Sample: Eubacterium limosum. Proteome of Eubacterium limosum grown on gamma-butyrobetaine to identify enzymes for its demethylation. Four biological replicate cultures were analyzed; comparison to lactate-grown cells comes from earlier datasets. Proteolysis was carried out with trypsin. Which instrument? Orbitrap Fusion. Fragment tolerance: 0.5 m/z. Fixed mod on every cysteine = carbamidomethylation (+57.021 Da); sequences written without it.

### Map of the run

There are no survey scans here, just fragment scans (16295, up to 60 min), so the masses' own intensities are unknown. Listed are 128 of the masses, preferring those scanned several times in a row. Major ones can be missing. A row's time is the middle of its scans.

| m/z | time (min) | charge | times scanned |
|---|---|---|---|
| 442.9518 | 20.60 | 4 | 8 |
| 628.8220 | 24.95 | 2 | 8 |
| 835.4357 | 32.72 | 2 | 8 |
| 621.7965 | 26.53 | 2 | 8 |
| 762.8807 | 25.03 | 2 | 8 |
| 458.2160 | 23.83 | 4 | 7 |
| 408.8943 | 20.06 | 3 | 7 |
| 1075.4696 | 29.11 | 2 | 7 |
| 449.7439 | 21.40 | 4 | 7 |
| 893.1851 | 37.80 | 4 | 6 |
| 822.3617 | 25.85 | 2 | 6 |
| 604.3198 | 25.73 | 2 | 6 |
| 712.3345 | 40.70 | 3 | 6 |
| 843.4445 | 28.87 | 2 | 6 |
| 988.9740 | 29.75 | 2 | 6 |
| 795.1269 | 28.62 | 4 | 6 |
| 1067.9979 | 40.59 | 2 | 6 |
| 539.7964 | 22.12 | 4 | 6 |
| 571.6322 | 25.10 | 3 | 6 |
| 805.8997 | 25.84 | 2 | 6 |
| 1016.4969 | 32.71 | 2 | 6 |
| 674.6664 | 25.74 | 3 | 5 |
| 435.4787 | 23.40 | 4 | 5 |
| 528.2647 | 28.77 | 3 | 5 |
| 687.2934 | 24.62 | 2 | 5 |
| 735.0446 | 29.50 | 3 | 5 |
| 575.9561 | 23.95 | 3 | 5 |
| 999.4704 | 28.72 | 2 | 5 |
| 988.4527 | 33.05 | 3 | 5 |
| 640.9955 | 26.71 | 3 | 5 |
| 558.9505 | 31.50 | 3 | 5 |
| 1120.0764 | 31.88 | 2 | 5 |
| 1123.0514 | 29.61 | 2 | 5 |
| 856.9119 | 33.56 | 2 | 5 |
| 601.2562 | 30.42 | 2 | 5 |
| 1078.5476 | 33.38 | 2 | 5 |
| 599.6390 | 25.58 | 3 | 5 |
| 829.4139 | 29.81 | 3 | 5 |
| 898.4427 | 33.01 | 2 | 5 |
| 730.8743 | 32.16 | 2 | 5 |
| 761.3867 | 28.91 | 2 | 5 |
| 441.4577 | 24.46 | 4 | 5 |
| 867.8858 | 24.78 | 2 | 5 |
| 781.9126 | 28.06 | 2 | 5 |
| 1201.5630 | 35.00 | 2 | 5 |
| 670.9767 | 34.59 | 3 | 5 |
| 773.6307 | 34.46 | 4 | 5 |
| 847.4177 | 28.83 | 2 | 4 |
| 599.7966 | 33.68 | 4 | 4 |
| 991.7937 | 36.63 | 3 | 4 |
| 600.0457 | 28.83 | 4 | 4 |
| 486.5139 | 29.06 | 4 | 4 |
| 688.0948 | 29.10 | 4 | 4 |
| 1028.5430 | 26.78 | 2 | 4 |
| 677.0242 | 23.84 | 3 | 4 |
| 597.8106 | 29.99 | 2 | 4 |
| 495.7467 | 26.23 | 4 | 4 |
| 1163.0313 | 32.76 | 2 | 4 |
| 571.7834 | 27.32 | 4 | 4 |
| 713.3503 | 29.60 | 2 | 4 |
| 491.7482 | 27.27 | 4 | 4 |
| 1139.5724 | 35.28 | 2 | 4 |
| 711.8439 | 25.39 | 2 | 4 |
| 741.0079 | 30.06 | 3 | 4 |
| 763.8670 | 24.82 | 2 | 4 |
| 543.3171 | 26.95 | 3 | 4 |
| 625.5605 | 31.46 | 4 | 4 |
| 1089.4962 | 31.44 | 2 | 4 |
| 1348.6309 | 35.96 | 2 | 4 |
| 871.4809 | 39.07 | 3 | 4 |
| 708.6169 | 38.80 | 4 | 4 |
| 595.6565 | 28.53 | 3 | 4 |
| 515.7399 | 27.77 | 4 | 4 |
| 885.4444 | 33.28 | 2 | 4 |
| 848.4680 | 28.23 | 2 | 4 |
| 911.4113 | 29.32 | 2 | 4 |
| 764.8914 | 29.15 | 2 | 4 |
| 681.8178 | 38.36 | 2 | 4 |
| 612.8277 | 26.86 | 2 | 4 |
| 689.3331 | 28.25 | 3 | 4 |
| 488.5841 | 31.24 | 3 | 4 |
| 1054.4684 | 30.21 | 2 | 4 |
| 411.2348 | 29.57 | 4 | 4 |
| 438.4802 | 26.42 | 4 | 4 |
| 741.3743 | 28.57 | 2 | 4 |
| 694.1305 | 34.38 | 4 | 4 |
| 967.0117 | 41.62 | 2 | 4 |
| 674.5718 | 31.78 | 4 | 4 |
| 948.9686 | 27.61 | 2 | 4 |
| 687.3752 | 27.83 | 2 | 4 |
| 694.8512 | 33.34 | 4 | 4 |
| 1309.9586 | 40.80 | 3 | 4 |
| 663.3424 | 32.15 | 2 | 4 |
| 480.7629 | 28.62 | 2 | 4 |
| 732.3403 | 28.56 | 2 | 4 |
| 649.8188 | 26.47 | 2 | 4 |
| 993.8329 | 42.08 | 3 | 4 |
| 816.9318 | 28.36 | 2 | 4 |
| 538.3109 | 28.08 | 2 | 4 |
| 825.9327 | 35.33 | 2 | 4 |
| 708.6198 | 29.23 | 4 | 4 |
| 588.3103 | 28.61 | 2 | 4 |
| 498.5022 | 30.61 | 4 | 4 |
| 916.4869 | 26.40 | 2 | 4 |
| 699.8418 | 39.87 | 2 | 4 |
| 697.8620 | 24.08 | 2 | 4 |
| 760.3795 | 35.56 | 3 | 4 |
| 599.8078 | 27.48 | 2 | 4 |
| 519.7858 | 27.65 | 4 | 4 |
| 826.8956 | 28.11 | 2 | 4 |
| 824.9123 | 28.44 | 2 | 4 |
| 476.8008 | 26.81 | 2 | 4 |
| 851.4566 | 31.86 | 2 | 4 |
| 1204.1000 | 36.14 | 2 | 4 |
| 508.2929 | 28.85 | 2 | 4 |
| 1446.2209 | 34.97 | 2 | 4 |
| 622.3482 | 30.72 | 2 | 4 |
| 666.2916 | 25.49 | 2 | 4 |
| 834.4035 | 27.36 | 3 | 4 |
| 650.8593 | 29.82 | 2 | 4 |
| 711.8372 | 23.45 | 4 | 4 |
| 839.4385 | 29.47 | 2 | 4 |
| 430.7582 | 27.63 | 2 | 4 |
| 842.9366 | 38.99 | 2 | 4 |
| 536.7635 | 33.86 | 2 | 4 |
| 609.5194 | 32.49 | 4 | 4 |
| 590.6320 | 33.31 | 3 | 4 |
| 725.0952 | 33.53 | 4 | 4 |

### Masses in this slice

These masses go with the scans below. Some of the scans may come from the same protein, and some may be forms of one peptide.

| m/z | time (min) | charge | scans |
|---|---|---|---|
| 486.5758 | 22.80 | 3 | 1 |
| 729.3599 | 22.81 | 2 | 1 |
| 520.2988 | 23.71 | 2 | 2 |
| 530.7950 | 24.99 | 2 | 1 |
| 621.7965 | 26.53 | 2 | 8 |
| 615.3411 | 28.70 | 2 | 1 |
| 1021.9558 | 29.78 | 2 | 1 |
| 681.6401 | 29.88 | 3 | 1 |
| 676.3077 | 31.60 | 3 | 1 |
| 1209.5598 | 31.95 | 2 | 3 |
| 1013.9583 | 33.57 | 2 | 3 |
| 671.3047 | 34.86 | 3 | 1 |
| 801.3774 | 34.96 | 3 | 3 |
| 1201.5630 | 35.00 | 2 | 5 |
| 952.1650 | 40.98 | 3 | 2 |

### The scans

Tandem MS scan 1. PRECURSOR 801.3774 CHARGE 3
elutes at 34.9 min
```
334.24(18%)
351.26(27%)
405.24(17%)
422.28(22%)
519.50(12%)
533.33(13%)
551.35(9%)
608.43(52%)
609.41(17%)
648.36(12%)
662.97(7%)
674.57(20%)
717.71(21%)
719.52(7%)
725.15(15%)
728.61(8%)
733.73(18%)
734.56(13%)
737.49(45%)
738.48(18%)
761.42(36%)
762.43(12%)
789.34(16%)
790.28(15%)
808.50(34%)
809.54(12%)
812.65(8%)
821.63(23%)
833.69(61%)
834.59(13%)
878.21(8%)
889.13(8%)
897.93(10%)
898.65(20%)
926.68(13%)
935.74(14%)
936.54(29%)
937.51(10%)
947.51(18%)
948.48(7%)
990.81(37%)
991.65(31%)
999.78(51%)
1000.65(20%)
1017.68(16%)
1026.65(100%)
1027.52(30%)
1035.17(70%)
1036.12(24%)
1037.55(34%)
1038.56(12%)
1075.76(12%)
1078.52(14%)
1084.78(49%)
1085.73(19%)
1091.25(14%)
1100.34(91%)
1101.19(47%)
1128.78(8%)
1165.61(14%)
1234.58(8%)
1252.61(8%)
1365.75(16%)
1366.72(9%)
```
Call: SFVAGADIGEMSSLTQAEGEAFGK (prob. 99%)
From: short-chain-enoyl-CoA hydratase (B2M23_01190, A0AAC9QRI4)
Assigned peaks:
351.26: y3
422.28: y4
551.35: y5
608.43: y6
737.49: y7
808.50: y8
936.54: y9
1037.55: y10
519.50: y10^2+
662.97: y13^2+
728.61: y14^2+
821.63: y16^2+
878.21: y17^2+
935.74: y18^2+
999.78: y20^2+
1035.17: y21^2+
1084.78: y22^2+
334.24: b3
405.24: b4
533.33: b6
648.36: b7
761.42: b8
947.51: b10
1078.52: b11
1165.61: b12
1252.61: b13
1365.75: b14
833.69: b17^2+
897.93: b18^2+
1026.65: b21^2+
1100.34: b22^2+
1128.78: b23^2+
1075.76: y22-H2O^2+
1234.58: b13-H2O
674.57: b14-H2O^2+
725.15: b15-H2O^2+
889.13: b18-H2O^2+
1017.68: b21-H2O^2+
1091.25: b22-H2O^2+
926.68: b19^2+ or y18-H2O^2+
990.81: b20^2+ or y20-H2O^2+
609.41: y6 isotope
738.48: y7 isotope
762.43: b8 isotope
809.54: y8 isotope
937.51: y9 isotope
948.48: b10 isotope
1038.56: y10 isotope
1366.72: b14 isotope

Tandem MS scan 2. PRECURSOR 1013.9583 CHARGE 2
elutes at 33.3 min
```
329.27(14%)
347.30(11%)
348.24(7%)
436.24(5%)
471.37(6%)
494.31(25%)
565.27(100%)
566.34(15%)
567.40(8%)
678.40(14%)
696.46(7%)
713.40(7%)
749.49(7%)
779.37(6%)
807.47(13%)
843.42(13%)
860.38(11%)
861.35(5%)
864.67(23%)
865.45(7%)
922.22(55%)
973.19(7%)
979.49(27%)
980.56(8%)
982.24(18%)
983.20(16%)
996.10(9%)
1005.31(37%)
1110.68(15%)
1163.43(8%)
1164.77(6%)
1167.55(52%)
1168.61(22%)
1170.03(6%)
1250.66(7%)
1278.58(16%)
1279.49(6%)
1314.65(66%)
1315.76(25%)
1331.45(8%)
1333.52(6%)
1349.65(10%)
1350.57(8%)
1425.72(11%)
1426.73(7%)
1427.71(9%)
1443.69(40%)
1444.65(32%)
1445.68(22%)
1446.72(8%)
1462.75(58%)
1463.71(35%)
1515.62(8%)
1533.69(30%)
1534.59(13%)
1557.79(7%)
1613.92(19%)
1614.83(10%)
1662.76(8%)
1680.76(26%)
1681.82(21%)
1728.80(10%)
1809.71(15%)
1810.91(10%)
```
Call: AINDGLEM[+15.9949]GMDDAIAFEAK (prob. 99%)
From: short-chain-enoyl-CoA hydratase (B2M23_01190, A0AAC9QRI4)
Assigned peaks:
347.30: y3
494.31: y4
565.27: y5
678.40: y6
749.49: y7
979.49: y9
1110.68: y10
1167.55: y11
1314.65: y12
1443.69: y13
1613.92: y15
807.47: y15^2+
1728.80: y16
922.22: y17^2+
471.37: b5
713.40: b7
860.38: b8
1163.43: b11
1278.58: b12
1349.65: b13
1462.75: b14
1533.69: b15
1680.76: b16
1809.71: b17
329.27: y3-H2O
1425.72: y13-H2O
696.46: b7-NH3
843.42: b8-NH3
1331.45: b13-H2O
1515.62: b15-H2O
1662.76: b16-H2O
1250.66: a12
864.67: y8 or y16^2+
1005.31: prec-H2O^2+
861.35: b8 isotope
980.56: y9 isotope
1168.61: y11 isotope
1279.49: b12 isotope
1315.76: y12 isotope
1350.57: b13 isotope
1444.65: y13 isotope
1463.71: b14 isotope
1534.59: b15 isotope
1614.83: y15 isotope
1681.82: b16 isotope
1810.91: b17 isotope

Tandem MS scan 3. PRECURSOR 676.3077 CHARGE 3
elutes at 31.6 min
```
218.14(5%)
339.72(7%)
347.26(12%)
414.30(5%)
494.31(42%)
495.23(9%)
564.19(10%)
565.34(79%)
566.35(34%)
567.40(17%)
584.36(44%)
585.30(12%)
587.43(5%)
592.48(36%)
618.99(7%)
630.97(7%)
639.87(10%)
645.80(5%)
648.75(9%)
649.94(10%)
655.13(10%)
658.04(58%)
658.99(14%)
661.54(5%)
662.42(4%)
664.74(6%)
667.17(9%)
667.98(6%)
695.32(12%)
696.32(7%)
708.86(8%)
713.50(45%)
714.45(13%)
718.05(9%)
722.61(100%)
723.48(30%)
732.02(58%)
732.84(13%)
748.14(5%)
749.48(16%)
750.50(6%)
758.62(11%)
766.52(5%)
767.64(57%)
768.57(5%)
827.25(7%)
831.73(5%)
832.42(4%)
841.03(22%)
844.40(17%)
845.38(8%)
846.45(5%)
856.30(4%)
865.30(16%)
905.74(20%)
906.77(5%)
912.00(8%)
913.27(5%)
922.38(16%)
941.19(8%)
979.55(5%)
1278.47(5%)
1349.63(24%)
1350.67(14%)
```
The same neutral mass as scan 2, at another charge, but 2 min earlier. A modification may sit on another residue here, which would move the fragments between the two sites. Recurring here: that scan's b12, b13, y3, y4, y5, y7, y9 and y17^2+.
Call: AINDGLEMGM[+15.9949]DDAIAFEAK (prob. 98%)
From: short-chain-enoyl-CoA hydratase (B2M23_01190, A0AAC9QRI4)
Assigned peaks:
218.14: y2
347.26: y3
494.31: y4
565.34: y5
339.72: y6^2+
749.48: y7
979.55: y9
564.19: y10^2+
592.48: y11^2+
658.04: y12^2+
722.61: y13^2+
865.30: y16^2+
922.38: y17^2+
414.30: b4
584.36: b6
844.40: b8
1278.47: b12
639.87: b12^2+
1349.63: b13
732.02: b14^2+
767.64: b15^2+
841.03: b16^2+
905.74: b17^2+
941.19: b18^2+
695.32: b7-H2O
630.97: b12-H2O^2+
758.62: b15-H2O^2+
713.50: b7 or y13-H2O^2+
495.23: y4 isotope
566.35: y5 isotope
585.30: b6 isotope
750.50: y7 isotope
845.38: b8 isotope
1350.67: b13 isotope

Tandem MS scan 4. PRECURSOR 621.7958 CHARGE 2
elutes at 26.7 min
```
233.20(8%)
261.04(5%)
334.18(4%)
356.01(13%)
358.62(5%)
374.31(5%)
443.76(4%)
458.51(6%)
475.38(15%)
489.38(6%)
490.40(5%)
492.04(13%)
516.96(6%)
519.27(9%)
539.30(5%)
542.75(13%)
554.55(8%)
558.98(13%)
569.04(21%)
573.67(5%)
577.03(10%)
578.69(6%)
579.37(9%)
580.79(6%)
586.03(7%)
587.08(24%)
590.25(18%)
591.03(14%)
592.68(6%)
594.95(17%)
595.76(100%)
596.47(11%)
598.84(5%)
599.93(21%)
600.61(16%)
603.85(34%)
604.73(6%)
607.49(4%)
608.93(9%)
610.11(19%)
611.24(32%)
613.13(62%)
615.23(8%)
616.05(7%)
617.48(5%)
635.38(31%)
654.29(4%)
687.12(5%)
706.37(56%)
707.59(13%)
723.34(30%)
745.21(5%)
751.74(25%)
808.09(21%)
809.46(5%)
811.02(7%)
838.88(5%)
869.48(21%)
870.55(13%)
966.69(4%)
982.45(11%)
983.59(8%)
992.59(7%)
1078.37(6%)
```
Call: EMLYACTNIK (prob. 99%)
From: short-chain-enoyl-CoA hydratase (B2M23_01190, A0AAC9QRI4)
Assigned peaks:
475.38: y4
635.38: y5
706.37: y6
869.48: y7
982.45: y8
492.04: y8^2+
261.04: b2
519.27: b4-H2O
590.25: b5-H2O
233.20: a2
613.13: prec-H2O^2+
870.55: y7 isotope

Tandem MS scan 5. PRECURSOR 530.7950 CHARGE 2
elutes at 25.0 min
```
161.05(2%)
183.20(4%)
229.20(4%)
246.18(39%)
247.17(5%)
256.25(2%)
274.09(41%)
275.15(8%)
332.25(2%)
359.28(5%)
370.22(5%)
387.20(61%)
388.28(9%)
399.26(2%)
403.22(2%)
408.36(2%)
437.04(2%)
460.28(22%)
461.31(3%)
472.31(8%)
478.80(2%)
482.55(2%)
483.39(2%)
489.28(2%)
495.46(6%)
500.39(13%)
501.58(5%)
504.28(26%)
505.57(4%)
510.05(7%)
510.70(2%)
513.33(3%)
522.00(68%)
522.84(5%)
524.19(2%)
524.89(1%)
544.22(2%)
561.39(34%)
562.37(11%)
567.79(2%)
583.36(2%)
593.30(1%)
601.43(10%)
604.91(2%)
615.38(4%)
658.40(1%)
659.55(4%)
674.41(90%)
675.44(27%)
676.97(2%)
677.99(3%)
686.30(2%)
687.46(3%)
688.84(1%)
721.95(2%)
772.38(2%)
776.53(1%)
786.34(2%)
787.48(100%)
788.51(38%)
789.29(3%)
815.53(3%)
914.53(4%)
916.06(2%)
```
Call: CLIITGAGQK (prob. 99%)
From: short-chain-enoyl-CoA hydratase (B2M23_01190, A0AAC9QRI4)
Assigned peaks:
275.15: y2
332.25: y3
403.22: y4
460.28: y5
561.39: y6
674.41: y7
787.48: y8
274.09: b2
387.20: b3
500.39: b4
601.43: b5
658.40: b6
786.34: b8
914.53: b9
544.22: y6-NH3
256.25: b2-H2O
583.36: b5-H2O
246.18: a2
359.28: a3
472.31: a4
522.00: prec-H2O^2+
388.28: b3 isotope
461.31: y5 isotope
501.58: b4 isotope
562.37: y6 isotope
675.44: y7 isotope
788.51: y8 isotope

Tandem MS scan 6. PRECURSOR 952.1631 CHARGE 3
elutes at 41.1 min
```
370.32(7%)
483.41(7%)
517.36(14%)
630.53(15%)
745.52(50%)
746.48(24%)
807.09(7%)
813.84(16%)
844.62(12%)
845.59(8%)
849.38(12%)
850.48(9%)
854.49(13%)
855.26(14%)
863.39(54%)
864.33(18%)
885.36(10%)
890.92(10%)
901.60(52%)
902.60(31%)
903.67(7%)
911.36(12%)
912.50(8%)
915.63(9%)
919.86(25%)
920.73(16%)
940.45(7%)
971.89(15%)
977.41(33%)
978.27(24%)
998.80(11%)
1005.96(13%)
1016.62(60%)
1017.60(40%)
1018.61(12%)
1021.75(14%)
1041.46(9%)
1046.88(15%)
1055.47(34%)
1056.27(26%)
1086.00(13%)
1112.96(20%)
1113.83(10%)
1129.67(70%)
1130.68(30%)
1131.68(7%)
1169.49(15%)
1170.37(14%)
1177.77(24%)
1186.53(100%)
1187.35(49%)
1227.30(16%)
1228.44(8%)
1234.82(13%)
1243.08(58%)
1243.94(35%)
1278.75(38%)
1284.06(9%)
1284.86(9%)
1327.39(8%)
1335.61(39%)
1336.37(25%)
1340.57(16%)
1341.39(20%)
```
Call: not identified

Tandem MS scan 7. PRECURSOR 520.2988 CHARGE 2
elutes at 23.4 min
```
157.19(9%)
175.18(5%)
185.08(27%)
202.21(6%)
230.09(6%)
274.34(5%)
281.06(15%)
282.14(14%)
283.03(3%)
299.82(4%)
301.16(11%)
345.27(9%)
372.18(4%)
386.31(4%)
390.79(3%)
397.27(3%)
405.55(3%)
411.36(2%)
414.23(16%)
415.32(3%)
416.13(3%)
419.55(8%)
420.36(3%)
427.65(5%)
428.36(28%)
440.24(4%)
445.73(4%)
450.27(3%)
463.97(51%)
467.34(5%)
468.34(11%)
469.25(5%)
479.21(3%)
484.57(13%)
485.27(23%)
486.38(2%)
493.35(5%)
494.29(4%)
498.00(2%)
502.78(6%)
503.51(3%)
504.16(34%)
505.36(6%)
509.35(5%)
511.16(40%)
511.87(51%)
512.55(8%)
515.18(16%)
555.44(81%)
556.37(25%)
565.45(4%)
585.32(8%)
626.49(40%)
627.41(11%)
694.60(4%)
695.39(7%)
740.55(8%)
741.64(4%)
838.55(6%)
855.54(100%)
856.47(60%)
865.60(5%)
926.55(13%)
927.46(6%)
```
Call: IAN[+0.9840]NAPIAVR (prob. 80%); else IANN[+0.9840]APIAVR (prob. 15%)
Too few site-determining ions to place the modification firmly.
From: short-chain-enoyl-CoA hydratase (B2M23_01190, A0AAC9QRI4)
Assigned peaks under the best match:
175.18: y1
274.34: y2
345.27: y3
555.44: y5
626.49: y6
740.55: y7
855.54: y8
428.36: y8^2+
926.55: y9
463.97: y9^2+
185.08: b2
414.23: b4
485.27: b5
695.39: b7
865.60: b9
440.24: y4-H2O
838.55: y8-NH3
397.27: b4-NH3
467.34: b5-H2O
468.34: b5-NH3
386.31: a4
157.19: a2 or y1-H2O
511.16: prec-H2O^2+
415.32: b4 isotope
469.25: b5-NH3 isotope
486.38: b5 isotope
556.37: y5 isotope
627.41: y6 isotope
741.64: y7 isotope
856.47: y8 isotope
927.46: y9 isotope

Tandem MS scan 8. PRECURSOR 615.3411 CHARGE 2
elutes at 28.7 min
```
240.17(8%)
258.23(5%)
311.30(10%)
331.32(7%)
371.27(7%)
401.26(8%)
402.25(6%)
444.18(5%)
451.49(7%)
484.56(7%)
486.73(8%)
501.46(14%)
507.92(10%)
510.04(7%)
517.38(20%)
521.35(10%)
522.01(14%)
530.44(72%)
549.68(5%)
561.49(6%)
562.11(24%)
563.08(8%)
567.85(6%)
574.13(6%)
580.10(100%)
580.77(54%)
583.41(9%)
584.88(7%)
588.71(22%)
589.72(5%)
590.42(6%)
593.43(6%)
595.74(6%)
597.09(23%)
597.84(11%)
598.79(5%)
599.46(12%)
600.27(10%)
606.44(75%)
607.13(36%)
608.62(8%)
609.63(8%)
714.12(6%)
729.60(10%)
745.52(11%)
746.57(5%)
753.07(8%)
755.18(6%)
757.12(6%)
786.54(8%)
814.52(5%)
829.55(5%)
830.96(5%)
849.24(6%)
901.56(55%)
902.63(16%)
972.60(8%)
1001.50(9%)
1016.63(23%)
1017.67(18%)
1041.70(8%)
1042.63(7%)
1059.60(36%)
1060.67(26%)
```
Call: not identified

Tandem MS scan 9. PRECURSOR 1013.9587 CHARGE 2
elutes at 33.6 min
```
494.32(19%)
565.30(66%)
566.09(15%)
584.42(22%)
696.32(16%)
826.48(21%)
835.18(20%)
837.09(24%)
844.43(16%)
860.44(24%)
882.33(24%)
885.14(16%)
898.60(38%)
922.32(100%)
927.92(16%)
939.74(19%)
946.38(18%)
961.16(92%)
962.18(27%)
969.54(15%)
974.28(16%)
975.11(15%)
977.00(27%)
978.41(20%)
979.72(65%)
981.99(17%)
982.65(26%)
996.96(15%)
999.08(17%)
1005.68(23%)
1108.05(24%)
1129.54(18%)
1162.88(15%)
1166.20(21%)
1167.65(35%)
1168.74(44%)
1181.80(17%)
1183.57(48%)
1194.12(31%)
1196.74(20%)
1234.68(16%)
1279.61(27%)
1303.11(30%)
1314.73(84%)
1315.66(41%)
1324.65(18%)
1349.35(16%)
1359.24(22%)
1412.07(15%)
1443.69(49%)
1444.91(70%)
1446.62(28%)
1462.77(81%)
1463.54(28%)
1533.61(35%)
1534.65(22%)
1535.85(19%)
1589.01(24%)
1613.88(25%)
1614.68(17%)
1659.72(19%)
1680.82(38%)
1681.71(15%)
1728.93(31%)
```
The same precursor as scan 2 and at about the same time. A modification may sit on another residue here, which would move the fragments between the two sites. Recurring here: scan 2's y4, y5, y9, y12, y13, y15, y16 and y17^2+.
Call: AINDGLEMGM[+15.9949]DDAIAFEAK (prob. 98%)
From: short-chain-enoyl-CoA hydratase (B2M23_01190, A0AAC9QRI4)
Assigned peaks:
494.32: y4
565.30: y5
979.72: y9
1183.57: y11
1314.73: y12
1443.69: y13
1613.88: y15
1728.93: y16
922.32: y17^2+
584.42: b6
844.43: b8
1462.77: b14
1533.61: b15
1680.82: b16
696.32: b7-NH3
826.48: b8-H2O
1315.66: y12 isotope
1534.65: b15 isotope
1681.71: b16 isotope

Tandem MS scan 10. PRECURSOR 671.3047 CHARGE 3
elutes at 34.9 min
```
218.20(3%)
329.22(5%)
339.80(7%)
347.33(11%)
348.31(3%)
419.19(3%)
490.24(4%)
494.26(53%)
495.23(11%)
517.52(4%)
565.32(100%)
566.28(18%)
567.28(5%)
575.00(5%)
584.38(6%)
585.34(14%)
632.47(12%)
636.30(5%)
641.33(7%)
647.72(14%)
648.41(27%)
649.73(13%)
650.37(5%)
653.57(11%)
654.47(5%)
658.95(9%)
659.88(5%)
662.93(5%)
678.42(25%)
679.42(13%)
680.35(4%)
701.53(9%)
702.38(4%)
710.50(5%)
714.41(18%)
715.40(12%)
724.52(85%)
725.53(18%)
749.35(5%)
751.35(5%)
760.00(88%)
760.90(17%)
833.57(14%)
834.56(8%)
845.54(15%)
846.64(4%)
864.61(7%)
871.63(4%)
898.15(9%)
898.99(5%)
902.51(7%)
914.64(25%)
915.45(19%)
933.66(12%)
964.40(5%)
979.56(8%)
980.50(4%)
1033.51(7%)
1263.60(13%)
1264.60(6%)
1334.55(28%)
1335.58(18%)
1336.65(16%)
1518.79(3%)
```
Against scan 3, the neutral mass is about 15.01 Da lighter. Recurring here: that scan's y2, y3, y4, y5, y6^2+, y7 and y9. Moved by the same mass, divided by the ion's charge: that scan's b12 to 1263.60, b12^2+ to 632.47, b13 to 1334.55, b14^2+ to 724.52, b15^2+ to 760.00.
Call: AIN[+0.9840]DGLEMGMDDAIAFEAK (prob. 90%)
From: short-chain-enoyl-CoA hydratase (B2M23_01190, A0AAC9QRI4)
Assigned peaks:
218.20: y2
347.33: y3
494.26: y4
565.32: y5
678.42: y6
339.80: y6^2+
749.35: y7
864.61: y8
979.56: y9
490.24: y9^2+
584.38: y11^2+
649.73: y12^2+
914.64: y17^2+
585.34: b6
714.41: b7
845.54: b8
902.51: b9
1033.51: b10
517.52: b10^2+
575.00: b11^2+
1263.60: b12
632.47: b12^2+
1334.55: b13
724.52: b14^2+
1518.79: b15
760.00: b15^2+
833.57: b16^2+
898.15: b17^2+
933.66: b18^2+
329.22: y3-H2O
658.95: b13-H2O^2+
495.23: y4 isotope
566.28: y5 isotope
679.42: y6 isotope
846.64: b8 isotope
980.50: y9 isotope
1264.60: b12 isotope
1335.58: b13 isotope

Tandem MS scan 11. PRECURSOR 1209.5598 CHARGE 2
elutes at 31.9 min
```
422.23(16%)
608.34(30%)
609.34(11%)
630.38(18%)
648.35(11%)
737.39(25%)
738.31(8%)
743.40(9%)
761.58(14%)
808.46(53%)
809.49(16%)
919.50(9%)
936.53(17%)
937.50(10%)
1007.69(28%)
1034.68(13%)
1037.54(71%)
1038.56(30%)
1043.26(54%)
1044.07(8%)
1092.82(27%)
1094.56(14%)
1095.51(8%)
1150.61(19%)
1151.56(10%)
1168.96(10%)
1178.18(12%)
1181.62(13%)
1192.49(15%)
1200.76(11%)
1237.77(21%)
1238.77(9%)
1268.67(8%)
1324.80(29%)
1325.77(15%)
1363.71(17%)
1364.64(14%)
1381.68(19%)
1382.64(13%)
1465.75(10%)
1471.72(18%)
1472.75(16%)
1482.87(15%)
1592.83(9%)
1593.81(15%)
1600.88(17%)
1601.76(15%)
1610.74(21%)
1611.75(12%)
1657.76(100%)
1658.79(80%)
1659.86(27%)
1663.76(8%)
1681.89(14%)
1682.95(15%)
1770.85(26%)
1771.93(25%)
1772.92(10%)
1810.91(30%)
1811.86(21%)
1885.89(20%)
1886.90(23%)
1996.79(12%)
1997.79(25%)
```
Compared with scan 1, this peptide measures about 15.99 Da heavier. Recurring here: scan 1's b7, y4, y6, y7, y8, y9 and y10. Shifted by that mass, divided by the ion's charge: that scan's b11 to 1094.56, b12 to 1181.62, b13 to 1268.67, b14 to 1381.68, y20^2+ to 1007.69.
Call: SFVAGADIGEM[+15.9949]SSLTQAEGEAFGK (prob. 99%)
From: short-chain-enoyl-CoA hydratase (B2M23_01190, A0AAC9QRI4)
Assigned peaks:
422.23: y4
608.34: y6
737.39: y7
808.46: y8
936.53: y9
1037.54: y10
1150.61: y11
1237.77: y12
1324.80: y13
1471.72: y14
1600.88: y15
1657.76: y16
1770.85: y17
1885.89: y18
1007.69: y20^2+
1043.26: y21^2+
1092.82: y22^2+
648.35: b7
1094.56: b11
1181.62: b12
1268.67: b13
1381.68: b14
1482.87: b15
1610.74: b16
1681.89: b17
1810.91: b18
630.38: b7-H2O
743.40: b8-H2O
1363.71: b14-H2O
1592.83: b16-H2O
1593.81: b16-NH3
1663.76: b17-H2O
919.50: a10 or y9-NH3
1200.76: prec-H2O^2+
609.34: y6 isotope
738.31: y7 isotope
809.49: y8 isotope
937.50: y9 isotope
1038.56: y10 isotope
1095.51: b11 isotope
1151.56: y11 isotope
1238.77: y12 isotope
1325.77: y13 isotope
1364.64: b14-H2O isotope
1382.64: b14 isotope
1472.75: y14 isotope
1601.76: y15 isotope
1611.75: b16 isotope
1658.79: y16 isotope
1682.95: b17 isotope
1771.93: y17 isotope
1811.86: b18 isotope
1886.90: y18 isotope

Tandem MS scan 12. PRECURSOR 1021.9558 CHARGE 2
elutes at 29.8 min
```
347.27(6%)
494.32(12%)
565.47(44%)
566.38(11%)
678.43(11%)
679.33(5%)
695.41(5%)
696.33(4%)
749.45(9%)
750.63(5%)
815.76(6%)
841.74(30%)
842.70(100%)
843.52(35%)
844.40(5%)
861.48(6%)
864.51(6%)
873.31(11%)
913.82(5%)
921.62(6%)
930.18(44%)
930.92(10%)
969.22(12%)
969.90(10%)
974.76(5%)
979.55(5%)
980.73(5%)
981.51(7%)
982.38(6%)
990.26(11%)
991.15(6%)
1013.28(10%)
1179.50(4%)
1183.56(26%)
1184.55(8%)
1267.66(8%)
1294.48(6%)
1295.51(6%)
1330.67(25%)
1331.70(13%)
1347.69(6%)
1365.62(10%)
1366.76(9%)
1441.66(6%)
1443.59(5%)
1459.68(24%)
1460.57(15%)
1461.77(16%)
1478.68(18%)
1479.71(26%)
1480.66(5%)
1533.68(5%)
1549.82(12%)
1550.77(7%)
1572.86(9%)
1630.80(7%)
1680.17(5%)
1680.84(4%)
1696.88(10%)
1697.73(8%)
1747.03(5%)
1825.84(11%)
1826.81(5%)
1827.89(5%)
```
Against scan 9, the neutral mass is about 15.99 Da heavier. Recurring here: scan 9's y4, y5, y9 and y11. Shifted by that mass: that scan's b14 to 1478.68, b15 to 1549.82, b16 to 1696.88, y12 to 1330.67, y13 to 1459.68.
Call: AINDGLEM[+15.9949]GM[+15.9949]DDAIAFEAK (prob. 99%)
From: short-chain-enoyl-CoA hydratase (B2M23_01190, A0AAC9QRI4)
Assigned peaks:
347.27: y3
494.32: y4
565.47: y5
678.43: y6
749.45: y7
864.51: y8
979.55: y9
1183.56: y11
1330.67: y12
1459.68: y13
1572.86: y14
873.31: y16^2+
930.18: y17^2+
1179.50: b11
1294.48: b12
1365.62: b13
1478.68: b14
1549.82: b15
1696.88: b16
1825.84: b17
1441.66: y13-H2O
695.41: b7-H2O
1347.69: b13-H2O
1461.77: b14-NH3
1013.28: prec-H2O^2+
679.33: y6 isotope
750.63: y7 isotope
1184.55: y11 isotope
1295.51: b12 isotope
1331.70: y12 isotope
1366.76: b13 isotope
1460.57: y13 isotope
1550.77: b15 isotope
1697.73: b16 isotope
1826.81: b17 isotope

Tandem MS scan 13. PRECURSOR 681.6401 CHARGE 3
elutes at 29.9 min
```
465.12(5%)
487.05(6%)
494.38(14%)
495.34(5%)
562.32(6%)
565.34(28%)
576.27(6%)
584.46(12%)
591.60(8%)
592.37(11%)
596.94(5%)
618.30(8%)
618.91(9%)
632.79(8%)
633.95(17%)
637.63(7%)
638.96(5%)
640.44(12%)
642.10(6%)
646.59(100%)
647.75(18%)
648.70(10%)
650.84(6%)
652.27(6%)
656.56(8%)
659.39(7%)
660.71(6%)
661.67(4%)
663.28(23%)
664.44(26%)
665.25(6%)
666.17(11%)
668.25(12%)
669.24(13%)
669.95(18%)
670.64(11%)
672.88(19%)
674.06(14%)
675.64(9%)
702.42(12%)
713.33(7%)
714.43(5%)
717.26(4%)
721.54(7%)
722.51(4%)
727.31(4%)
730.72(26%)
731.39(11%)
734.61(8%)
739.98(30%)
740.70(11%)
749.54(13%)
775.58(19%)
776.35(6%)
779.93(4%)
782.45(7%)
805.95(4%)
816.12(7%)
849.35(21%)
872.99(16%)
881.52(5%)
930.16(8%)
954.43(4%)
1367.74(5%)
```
The same neutral mass as scan 12, in a different charge state and at about the same time. Recurring here: that scan's y4, y5, y7, y16^2+ and y17^2+.
Call: AINDGLEM[+15.9949]GM[+15.9949]DDAIAFEAK (prob. 90%)
From: short-chain-enoyl-CoA hydratase (B2M23_01190, A0AAC9QRI4)
Assigned peaks:
494.38: y4
565.34: y5
749.54: y7
592.37: y11^2+
666.17: y12^2+
730.72: y13^2+
872.99: y16^2+
930.16: y17^2+
584.46: b6
713.33: b7
739.98: b14^2+
775.58: b15^2+
849.35: b16^2+
638.96: b12-H2O^2+
495.34: y4 isotope

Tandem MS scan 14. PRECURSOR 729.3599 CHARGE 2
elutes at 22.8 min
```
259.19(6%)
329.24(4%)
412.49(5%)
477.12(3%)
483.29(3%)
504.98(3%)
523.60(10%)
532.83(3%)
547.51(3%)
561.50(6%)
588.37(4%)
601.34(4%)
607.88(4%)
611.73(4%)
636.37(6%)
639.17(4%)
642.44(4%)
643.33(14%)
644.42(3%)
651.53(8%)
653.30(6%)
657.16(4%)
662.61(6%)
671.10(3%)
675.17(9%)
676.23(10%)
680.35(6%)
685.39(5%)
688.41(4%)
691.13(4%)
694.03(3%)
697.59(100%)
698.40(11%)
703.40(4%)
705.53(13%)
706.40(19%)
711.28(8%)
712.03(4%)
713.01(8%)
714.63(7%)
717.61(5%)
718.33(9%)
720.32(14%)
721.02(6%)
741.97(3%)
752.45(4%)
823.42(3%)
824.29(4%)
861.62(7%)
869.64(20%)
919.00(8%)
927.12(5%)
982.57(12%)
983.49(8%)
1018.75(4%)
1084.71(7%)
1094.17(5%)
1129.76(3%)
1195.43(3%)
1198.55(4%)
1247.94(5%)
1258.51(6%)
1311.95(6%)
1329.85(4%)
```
Against scan 4, the neutral mass is about 215.13 Da heavier. The peaks in common include scan 4's y6, y7 and y8.
Call: AKEM[+15.9949]LYACTNIK (prob. 99%)
From: short-chain-enoyl-CoA hydratase (B2M23_01190, A0AAC9QRI4)
Assigned peaks:
706.40: y6
869.64: y7
982.57: y8
1258.51: y10
694.03: y11^2+
329.24: b3
752.45: b6
823.42: b7
1084.71: b9
1198.55: b10
688.41: y6-H2O
561.50: a5
720.32: prec-H2O^2+

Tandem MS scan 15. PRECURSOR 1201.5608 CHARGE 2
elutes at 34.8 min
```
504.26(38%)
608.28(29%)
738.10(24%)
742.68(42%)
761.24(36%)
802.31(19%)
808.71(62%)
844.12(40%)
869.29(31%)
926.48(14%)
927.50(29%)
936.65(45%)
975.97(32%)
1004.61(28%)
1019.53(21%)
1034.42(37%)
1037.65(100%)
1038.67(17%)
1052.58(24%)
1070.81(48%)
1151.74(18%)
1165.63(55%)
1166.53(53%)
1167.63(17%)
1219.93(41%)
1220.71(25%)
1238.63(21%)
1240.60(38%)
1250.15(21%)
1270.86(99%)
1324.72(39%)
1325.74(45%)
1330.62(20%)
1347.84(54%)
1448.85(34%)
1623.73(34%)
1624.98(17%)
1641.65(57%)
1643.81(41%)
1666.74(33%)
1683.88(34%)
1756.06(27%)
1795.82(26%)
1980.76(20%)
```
Same neutral mass as scan 1, at another charge and at about the same time. Recurring here: scan 1's b8, b12, y6, y8, y9 and y10.
Call: SFVAGADIGEMSSLTQAEGEAFGK (prob. 90%)
From: short-chain-enoyl-CoA hydratase (B2M23_01190, A0AAC9QRI4)
Assigned peaks:
608.28: y6
808.71: y8
936.65: y9
1037.65: y10
1324.72: y13
1641.65: y16
761.24: b8
1165.63: b12
1980.76: b20
1019.53: y10-H2O
926.48: y18-H2O^2+
1448.85: b15-H2O
1038.67: y10 isotope

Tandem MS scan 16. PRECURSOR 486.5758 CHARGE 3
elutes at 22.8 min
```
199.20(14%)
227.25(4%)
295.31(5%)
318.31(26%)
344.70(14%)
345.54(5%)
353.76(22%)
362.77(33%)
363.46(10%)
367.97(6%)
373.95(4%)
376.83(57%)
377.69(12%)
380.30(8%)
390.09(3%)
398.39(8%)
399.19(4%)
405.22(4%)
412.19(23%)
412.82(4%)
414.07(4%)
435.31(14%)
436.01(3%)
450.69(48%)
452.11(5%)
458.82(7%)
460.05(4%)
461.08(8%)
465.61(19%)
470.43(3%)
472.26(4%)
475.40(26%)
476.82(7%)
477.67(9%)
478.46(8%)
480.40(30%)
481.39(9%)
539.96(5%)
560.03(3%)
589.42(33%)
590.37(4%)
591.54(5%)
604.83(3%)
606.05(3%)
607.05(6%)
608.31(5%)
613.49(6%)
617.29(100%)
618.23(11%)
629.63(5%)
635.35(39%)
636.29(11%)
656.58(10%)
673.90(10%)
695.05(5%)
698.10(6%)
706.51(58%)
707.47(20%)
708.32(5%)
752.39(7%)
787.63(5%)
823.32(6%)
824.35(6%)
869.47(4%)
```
The same neutral mass as scan 14, in a different charge state and at about the same time. Recurring here: that scan's b6, y6 and y7.
Call: AKEM[+15.9949]LYACTNIK (prob. 99%)
From: short-chain-enoyl-CoA hydratase (B2M23_01190, A0AAC9QRI4)
Assigned peaks:
475.40: y4
635.35: y5
318.31: y5^2+
706.51: y6
353.76: y6^2+
869.47: y7
435.31: y7^2+
589.42: b5
752.39: b6
376.83: b6^2+
412.19: b7^2+
656.58: b11^2+
590.37: b5 isotope
636.29: y5 isotope
707.47: y6 isotope

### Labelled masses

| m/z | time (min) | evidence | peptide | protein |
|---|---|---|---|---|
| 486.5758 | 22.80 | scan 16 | AKEM[+15.9949]LYACTNIK | short-chain-enoyl-CoA hydratase (A0AAC9QRI4) |
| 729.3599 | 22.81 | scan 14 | AKEM[+15.9949]LYACTNIK | short-chain-enoyl-CoA hydratase (A0AAC9QRI4) |
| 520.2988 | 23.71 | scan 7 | IAN[+0.9840]NAPIAVR (site uncertain) | short-chain-enoyl-CoA hydratase (A0AAC9QRI4) |
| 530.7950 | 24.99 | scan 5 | CLIITGAGQK | short-chain-enoyl-CoA hydratase (A0AAC9QRI4) |
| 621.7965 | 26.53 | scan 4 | EMLYACTNIK | short-chain-enoyl-CoA hydratase (A0AAC9QRI4) |
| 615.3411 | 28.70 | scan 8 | not assigned | - |
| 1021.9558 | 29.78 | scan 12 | AINDGLEM[+15.9949]GM[+15.9949]DDAIAFEAK | short-chain-enoyl-CoA hydratase (A0AAC9QRI4) |
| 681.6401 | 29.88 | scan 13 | AINDGLEM[+15.9949]GM[+15.9949]DDAIAFEAK | short-chain-enoyl-CoA hydratase (A0AAC9QRI4) |
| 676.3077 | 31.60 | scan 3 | AINDGLEMGM[+15.9949]DDAIAFEAK | short-chain-enoyl-CoA hydratase (A0AAC9QRI4) |
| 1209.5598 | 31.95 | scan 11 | SFVAGADIGEM[+15.9949]SSLTQAEGEAFGK | short-chain-enoyl-CoA hydratase (A0AAC9QRI4) |
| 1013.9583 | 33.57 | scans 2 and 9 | AINDGLEM[+15.9949]GMDDAIAFEAK | short-chain-enoyl-CoA hydratase (A0AAC9QRI4) |
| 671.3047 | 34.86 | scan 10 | AIN[+0.9840]DGLEMGMDDAIAFEAK | short-chain-enoyl-CoA hydratase (A0AAC9QRI4) |
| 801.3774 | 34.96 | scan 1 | SFVAGADIGEMSSLTQAEGEAFGK | short-chain-enoyl-CoA hydratase (A0AAC9QRI4) |
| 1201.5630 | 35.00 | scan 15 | SFVAGADIGEMSSLTQAEGEAFGK | short-chain-enoyl-CoA hydratase (A0AAC9QRI4) |
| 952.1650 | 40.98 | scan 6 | not assigned | - |

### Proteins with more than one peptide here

- Scans 1, 2, 3, 4, 5, 7, 9, 10, 11, 12, 13, 14, 15 and 16: 6 peptides of short-chain-enoyl-CoA hydratase (B2M23_01190, A0AAC9QRI4). These scans cover residues 48-81, 155-166, 196-205 and 210-228 of its 258 residues.